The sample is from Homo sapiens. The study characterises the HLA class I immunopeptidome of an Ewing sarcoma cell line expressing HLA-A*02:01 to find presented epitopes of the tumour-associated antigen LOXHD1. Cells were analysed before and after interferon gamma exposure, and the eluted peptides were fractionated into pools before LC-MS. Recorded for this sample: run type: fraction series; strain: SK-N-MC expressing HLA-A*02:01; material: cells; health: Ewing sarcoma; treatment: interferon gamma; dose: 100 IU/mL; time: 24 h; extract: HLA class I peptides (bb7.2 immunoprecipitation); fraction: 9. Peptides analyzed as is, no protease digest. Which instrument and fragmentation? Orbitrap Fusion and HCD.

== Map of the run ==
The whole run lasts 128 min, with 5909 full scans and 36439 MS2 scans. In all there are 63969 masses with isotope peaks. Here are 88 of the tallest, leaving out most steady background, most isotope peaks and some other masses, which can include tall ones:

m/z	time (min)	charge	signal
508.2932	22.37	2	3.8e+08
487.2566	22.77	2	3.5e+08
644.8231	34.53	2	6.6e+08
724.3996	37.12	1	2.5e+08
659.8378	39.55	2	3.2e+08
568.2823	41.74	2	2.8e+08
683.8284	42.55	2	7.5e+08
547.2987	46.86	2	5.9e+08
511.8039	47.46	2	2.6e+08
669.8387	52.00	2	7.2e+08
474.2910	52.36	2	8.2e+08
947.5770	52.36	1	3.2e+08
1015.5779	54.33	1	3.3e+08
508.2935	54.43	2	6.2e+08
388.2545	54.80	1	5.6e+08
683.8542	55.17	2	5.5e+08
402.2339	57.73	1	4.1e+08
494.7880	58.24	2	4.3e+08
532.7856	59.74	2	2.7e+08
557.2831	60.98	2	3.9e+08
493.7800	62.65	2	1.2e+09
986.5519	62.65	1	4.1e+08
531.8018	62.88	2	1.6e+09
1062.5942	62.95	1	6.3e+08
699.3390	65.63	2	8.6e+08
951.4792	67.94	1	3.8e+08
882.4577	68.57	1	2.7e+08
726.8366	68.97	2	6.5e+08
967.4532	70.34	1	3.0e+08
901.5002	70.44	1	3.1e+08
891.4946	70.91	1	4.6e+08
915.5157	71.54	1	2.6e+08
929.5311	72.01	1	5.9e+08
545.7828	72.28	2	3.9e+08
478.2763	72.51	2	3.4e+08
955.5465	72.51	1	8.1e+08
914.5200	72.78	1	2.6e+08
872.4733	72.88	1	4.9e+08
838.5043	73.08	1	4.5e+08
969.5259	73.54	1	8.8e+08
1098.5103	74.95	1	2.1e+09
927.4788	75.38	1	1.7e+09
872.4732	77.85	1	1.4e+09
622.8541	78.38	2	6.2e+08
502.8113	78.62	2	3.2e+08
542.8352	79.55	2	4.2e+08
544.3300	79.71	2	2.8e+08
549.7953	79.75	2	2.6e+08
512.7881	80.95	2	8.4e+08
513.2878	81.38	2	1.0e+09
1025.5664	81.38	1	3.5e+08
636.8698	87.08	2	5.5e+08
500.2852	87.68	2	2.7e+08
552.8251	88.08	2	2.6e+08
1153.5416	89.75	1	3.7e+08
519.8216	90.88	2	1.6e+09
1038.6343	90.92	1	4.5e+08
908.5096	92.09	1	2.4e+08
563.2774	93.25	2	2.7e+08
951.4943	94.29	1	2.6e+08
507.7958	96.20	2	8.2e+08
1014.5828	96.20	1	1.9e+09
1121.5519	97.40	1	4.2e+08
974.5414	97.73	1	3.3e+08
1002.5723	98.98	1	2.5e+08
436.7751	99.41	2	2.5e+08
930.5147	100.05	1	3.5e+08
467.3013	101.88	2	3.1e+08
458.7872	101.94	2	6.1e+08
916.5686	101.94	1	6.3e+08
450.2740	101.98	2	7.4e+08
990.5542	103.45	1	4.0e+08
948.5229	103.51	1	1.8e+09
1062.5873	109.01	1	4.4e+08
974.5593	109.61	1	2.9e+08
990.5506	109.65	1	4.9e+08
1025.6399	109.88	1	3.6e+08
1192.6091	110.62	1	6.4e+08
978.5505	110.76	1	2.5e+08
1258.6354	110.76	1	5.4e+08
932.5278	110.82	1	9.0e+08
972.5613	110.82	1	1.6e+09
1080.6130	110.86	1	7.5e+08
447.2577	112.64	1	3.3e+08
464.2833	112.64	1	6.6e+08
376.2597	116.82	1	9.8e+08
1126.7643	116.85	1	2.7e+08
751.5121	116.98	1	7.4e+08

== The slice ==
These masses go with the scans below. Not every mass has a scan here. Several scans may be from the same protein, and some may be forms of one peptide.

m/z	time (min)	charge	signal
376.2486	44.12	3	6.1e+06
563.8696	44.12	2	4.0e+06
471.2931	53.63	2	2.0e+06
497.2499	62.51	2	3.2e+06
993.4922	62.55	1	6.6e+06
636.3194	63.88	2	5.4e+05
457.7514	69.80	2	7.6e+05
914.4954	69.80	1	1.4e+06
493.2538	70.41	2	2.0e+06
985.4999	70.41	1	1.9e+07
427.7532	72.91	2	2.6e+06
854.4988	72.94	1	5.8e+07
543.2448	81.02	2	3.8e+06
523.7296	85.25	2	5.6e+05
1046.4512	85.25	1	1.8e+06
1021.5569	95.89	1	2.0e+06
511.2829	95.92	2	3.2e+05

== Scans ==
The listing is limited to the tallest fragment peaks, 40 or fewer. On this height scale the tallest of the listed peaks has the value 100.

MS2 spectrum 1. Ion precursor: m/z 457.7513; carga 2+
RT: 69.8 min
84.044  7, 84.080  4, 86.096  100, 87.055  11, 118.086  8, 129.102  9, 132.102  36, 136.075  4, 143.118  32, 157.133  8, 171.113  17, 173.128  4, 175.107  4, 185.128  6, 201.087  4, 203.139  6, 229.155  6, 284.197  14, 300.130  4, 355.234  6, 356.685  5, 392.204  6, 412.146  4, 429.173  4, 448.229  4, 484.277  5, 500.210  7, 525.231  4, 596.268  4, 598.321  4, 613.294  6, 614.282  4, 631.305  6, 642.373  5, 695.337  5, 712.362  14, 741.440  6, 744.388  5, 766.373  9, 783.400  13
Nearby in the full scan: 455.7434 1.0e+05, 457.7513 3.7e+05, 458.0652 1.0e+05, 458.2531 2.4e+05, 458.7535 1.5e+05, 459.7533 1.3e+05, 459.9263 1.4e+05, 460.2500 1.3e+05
Matched peaks:
84.044	immonium E-H2O
86.096	immonium L/I
87.055	immonium N
132.102	y1
143.118	a2
171.113	b2
185.128	y2-H2O
201.087	internal-AE
203.139	y2
284.197	b3
300.130	internal-NNA
355.234	b4
429.173	internal-AENN
484.277	b5
598.321	b6
613.294	y6-H2O
614.282	y6-NH3
631.305	y6
695.337	b7-NH3
712.362	b7
744.388	y7
766.373	b8-NH3
783.400	b8
Interpretation: GLLAENNAL 99%

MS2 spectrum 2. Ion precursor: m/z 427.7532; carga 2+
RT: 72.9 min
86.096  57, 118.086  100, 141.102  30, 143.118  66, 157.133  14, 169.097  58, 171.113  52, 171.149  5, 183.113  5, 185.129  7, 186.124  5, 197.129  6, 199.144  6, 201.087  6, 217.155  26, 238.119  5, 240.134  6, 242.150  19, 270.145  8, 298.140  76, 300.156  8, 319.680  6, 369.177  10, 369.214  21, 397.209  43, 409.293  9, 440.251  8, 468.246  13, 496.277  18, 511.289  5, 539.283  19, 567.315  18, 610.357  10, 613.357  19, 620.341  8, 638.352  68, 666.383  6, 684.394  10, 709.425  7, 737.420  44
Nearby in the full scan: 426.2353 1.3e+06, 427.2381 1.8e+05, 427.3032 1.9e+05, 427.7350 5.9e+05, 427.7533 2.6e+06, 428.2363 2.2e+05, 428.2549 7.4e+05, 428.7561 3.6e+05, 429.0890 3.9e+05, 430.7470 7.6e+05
Matched peaks:
86.096	immonium L/I
118.086	y1
141.102	internal-AP-CO
143.118	a2
157.133	internal-LA-CO
169.097	internal-AP
171.113	b2
185.129	internal-LA
199.144	y2-H2O
201.087	internal-AE
217.155	y2
240.134	internal-APA
242.150	b3
298.140	internal-PAE
300.156	internal-AEV
369.177	internal-APAE
397.209	internal-PAEV
496.277	internal-PAEVV
511.289	a6
539.283	b6
610.357	a7
613.357	y6
620.341	b7-H2O
638.352	b7
666.383	y7-H2O
684.394	y7
709.425	a8
737.420	b8
Interpretation: GLAPAEVVV 99%

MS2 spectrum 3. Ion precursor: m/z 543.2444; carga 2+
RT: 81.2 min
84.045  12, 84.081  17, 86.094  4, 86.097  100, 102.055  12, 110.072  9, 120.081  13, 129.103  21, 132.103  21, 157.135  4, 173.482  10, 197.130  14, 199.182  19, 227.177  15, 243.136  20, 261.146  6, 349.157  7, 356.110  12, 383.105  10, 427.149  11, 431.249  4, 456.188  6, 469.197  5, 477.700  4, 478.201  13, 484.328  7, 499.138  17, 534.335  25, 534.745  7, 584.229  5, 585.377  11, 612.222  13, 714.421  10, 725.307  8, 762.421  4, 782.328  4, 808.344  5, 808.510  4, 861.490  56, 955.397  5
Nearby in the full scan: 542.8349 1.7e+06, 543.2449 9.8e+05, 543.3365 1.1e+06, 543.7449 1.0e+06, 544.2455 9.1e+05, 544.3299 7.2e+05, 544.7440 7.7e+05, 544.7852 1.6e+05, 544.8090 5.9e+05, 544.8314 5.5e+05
Matched peaks: none made
Interpretation: unidentified

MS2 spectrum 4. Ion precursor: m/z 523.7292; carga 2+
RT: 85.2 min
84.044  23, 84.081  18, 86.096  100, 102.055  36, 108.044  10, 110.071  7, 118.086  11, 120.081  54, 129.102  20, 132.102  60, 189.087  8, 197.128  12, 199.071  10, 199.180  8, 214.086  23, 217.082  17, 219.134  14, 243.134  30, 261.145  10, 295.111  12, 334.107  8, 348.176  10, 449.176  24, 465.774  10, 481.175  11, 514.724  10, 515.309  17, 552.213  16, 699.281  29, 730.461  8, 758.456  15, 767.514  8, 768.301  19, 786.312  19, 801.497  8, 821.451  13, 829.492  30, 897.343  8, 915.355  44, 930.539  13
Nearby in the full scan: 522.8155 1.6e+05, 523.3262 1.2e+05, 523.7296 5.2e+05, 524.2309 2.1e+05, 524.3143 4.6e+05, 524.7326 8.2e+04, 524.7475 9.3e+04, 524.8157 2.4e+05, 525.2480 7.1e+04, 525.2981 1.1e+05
Matched peaks:
84.044	immonium E-H2O
86.096	immonium L/I
102.055	immonium E
120.081	immonium F
132.102	y1
189.087	internal-SE-CO
199.071	internal-SE-H2O
217.082	internal-SE
243.134	y2-H2O
261.145	y2
295.111	b2
334.107	internal-M[Oxidation]AD
348.176	y3
481.175	b4
514.724	precursor-H2O^2
552.213	b5
699.281	b6
768.301	b7-H2O
786.312	b7
897.343	b8-H2O
915.355	b8
Interpretation: FM[Oxidation]ADAFSEL 99%

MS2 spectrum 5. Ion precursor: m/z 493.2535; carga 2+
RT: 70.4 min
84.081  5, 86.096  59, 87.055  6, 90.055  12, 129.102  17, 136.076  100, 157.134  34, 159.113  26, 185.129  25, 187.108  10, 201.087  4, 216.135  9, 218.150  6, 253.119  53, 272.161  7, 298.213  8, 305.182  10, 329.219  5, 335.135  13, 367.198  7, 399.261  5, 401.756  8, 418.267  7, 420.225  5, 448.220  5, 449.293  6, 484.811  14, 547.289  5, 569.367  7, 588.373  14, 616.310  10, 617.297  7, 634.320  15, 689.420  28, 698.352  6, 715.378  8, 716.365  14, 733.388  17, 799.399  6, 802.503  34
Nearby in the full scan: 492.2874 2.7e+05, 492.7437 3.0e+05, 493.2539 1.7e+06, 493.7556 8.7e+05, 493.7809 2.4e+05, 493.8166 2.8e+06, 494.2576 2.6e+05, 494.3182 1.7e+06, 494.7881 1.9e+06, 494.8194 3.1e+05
Matched peaks:
86.096	immonium L/I
87.055	immonium N
90.055	y1
136.076	immonium Y
159.113	a2
187.108	b2
253.119	y2
335.135	internal-YGN
448.220	internal-YGNI
616.310	b6-H2O
617.297	b6-NH3
634.320	b6
715.378	b7-H2O
716.365	b7-NH3
733.388	b7
799.399	y7
Interpretation: SVYGNIVYA 99%
Likely co-fragmented peptide: ALLTGIISKA (2+), giving b2 185.129, y2 218.150, b3 298.213, y3 305.182, b4 399.261, y4 418.267, b6 569.367, y6 588.373, y7 689.420, y8 802.503

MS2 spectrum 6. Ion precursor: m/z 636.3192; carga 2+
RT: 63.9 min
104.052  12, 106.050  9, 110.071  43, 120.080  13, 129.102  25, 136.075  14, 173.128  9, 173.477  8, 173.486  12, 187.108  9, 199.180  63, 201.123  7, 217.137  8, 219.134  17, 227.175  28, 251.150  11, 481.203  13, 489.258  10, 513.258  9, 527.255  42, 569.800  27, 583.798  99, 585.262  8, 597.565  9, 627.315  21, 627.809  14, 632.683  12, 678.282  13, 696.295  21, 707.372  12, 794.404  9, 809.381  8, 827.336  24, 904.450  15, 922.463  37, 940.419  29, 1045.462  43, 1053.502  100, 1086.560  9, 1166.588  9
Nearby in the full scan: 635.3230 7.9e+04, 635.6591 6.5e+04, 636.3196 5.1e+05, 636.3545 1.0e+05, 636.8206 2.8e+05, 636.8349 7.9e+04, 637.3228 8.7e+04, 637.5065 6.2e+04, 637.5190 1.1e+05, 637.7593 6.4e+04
Matched peaks:
104.052	immonium M
106.050	y1
110.071	immonium H
199.180	a2
201.123	y2-H2O
219.134	y2
227.175	b2
251.150	internal-LH
481.203	internal-DDLH
527.255	b9^2
583.798	b10^2
627.315	precursor-H2O^2
627.809	precursor-NH3^2
707.372	b6
794.404	b7
904.450	b8-H2O
922.463	b8
1045.462	y9
1053.502	b9
1166.588	b10
Interpretation: LIDDLHSQMLS 99%

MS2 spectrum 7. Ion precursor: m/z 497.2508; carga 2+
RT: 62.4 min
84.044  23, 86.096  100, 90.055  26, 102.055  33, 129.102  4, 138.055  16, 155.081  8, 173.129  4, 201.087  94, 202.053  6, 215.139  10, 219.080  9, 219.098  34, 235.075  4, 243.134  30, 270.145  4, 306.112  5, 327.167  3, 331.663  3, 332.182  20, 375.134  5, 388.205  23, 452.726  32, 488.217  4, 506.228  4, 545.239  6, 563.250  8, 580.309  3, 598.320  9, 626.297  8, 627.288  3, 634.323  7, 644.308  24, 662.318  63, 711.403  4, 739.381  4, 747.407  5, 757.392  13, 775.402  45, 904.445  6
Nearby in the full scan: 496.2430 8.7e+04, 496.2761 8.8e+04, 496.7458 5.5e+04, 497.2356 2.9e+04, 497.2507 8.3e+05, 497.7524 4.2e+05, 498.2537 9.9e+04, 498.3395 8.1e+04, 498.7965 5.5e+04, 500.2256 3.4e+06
Matched peaks:
84.044	immonium E-H2O
86.096	immonium L/I
90.055	y1
102.055	immonium E
155.081	b2-CH4SO
201.087	y2-H2O
215.139	internal-IE-CO
219.080	b2
219.098	y2
235.075	internal-M[Oxidation]S
243.134	internal-IE
306.112	b3
332.182	y3
375.134	b4-H2O
488.217	b5-H2O
506.228	b5
545.239	b6-H2O
563.250	b6
598.320	b7-CH4SO
634.323	a7
644.308	b7-H2O
662.318	b7
711.403	b8-CH4SO
747.407	a8
757.392	b8-H2O
775.402	b8
904.445	b9
Interpretation: AM[Oxidation]SSLGVIEA 99%

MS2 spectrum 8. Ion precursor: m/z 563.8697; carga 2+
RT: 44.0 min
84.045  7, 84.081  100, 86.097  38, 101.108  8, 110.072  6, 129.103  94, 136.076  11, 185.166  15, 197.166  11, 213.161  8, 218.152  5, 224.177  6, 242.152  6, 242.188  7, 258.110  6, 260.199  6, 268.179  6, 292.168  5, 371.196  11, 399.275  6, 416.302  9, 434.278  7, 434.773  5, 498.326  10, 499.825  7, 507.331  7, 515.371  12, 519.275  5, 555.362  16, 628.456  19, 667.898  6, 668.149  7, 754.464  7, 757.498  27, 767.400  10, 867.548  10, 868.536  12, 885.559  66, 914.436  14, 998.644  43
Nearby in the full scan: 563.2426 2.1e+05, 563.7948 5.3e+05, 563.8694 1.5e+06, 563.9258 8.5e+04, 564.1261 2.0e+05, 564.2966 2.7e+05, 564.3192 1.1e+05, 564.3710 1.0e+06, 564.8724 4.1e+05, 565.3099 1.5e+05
Matched peaks:
84.045	immonium E-H2O
84.081	immonium K-NH3
86.097	immonium L/I
101.108	a1
185.166	internal-LV-CO
213.161	internal-LV
224.177	b2-H2O
242.152	internal-LQ
242.188	b2
258.110	internal-QE
260.199	y2
371.196	internal-LQE
399.275	y3-NH3
416.302	y3
434.278	b7^2
434.773	y7-NH3^2
498.326	b8^2
499.825	y8^2
515.371	y4
555.362	precursor-NH3^2
628.456	y5
757.498	y6
867.548	b7
868.536	y7-NH3
885.559	y7
998.644	y8
Interpretation: KLQELVRKL 99%

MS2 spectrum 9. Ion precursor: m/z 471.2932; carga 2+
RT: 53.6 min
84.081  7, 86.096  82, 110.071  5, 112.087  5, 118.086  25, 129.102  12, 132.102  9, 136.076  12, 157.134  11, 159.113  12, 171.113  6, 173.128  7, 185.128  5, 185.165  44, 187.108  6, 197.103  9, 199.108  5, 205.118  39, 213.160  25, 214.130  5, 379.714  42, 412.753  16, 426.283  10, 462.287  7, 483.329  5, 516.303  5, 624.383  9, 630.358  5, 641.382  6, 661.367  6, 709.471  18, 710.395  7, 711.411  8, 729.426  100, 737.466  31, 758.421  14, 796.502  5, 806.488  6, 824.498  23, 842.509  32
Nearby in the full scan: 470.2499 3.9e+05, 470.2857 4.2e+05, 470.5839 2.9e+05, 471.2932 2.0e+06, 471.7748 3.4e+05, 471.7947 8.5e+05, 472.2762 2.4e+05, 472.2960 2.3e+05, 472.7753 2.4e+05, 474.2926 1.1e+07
Matched peaks:
86.096	immonium L/I
112.087	immonium R-NH3
118.086	y1
171.113	internal-LG
185.165	a2
187.108	y2-H2O
199.108	internal-PT
205.118	y2
213.160	b2
214.130	internal-GR
412.753	b8^2
426.283	b4
462.287	precursor-H2O^2
516.303	y5
624.383	b6
709.471	a7
711.411	y7-H2O
729.426	y7
737.466	b7
796.502	a8
806.488	b8-H2O
824.498	b8
842.509	y8
Interpretation: VLGRPTLSV 95%

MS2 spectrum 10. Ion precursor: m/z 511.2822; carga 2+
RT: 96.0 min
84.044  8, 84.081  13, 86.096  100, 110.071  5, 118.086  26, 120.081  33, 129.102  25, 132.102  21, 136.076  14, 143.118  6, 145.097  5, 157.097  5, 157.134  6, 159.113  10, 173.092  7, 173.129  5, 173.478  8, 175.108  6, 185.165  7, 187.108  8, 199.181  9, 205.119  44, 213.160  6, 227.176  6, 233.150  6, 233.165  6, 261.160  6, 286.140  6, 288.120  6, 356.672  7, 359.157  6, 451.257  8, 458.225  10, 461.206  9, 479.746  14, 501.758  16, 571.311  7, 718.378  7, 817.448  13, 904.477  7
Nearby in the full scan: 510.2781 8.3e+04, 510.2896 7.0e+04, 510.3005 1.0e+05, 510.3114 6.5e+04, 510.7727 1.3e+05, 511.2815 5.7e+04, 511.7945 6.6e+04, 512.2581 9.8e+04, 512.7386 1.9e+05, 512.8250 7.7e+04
Matched peaks:
86.096	immonium L/I
118.086	y1
120.081	immonium F
145.097	a2
173.092	b2
185.165	internal-VL-CO
187.108	y2-H2O
205.119	y2
213.160	internal-VL
233.165	internal-LF-CO
261.160	internal-LF
286.140	internal-ADV
288.120	internal-TAD
359.157	b4
451.257	y4
458.225	b5
571.311	b6
718.378	b7
817.448	b8
904.477	b9
Interpretation: ATADVLFVSV 99%

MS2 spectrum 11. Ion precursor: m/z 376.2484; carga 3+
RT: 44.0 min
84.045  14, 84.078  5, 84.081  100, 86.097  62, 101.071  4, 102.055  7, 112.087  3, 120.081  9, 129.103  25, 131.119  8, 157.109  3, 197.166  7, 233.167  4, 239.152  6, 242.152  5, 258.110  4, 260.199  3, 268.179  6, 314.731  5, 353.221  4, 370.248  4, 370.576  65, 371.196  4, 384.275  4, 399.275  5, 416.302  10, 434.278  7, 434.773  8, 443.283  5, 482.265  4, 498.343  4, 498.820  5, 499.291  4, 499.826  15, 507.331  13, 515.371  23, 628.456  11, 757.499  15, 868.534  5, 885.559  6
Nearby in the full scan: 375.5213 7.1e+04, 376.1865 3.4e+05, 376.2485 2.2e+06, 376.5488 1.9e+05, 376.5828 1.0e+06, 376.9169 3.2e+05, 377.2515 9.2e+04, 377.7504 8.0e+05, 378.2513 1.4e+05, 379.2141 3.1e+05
The same neutral mass as scan 8, at another charge and at about the same time. Shared peaks include scan 8's b7^2, y2, y3, y4, y5, y6, y7 and y8^2.
Matched peaks:
84.045	immonium E-H2O
84.081	immonium K-NH3
86.097	immonium L/I
101.071	immonium Q
102.055	immonium E
112.087	immonium R-NH3
242.152	internal-LQ
258.110	internal-QE
260.199	y2
314.731	y5^2
353.221	b3-NH3
370.248	b3
370.576	precursor-NH3^3
371.196	internal-LQE
384.275	internal-VRK
399.275	y3-NH3
416.302	y3
434.278	b7^2
434.773	y7-NH3^2
443.283	y7^2
482.265	b4-NH3
498.343	y4-NH3
499.291	b4
499.826	y8^2
515.371	y4
628.456	y5
757.499	y6
868.534	y7-NH3
885.559	y7
Interpretation: KLQELVRKL 99%

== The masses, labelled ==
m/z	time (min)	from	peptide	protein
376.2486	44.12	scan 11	KLQELVRKL	SLAIN1
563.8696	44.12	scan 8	KLQELVRKL	SLAIN1
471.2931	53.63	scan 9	VLGRPTLSV	PTPRS
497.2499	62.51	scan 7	AM[Oxidation]SSLGVIEA	PTPRS
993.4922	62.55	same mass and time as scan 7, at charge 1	AM[Oxidation]SSLGVIEA	PTPRS
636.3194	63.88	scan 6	LIDDLHSQMLS	MRTFA
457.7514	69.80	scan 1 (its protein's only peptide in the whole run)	GLLAENNAL	GRIPAP1 (rests on one peptide)
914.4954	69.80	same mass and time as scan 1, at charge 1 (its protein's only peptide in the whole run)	GLLAENNAL	GRIPAP1 (rests on one peptide)
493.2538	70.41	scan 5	SVYGNIVYA	COCH
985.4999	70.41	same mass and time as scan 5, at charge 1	SVYGNIVYA	COCH
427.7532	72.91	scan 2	GLAPAEVVV	MRTFA
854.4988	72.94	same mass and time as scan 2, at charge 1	GLAPAEVVV	MRTFA
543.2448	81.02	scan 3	unassigned	-
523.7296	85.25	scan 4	FM[Oxidation]ADAFSEL	MAD2L1BP
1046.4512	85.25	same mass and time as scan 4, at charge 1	FM[Oxidation]ADAFSEL	MAD2L1BP
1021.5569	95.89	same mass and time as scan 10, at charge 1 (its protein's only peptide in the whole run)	ATADVLFVSV	F2R (rests on one peptide)
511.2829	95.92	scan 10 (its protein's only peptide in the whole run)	ATADVLFVSV	F2R (rests on one peptide)

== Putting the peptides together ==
- Scans 2 and 6: 2 peptides of Myocardin-related transcription factor A (MRTFA, Q969V6). These scans cover residues 425-433 and 839-849 of its 931 residues.
- Scans 7 and 9: 2 peptides of Receptor-type tyrosine-protein phosphatase S (PTPRS, Q13332). These scans cover residues 313-322 and 832-840 of its 1948 residues.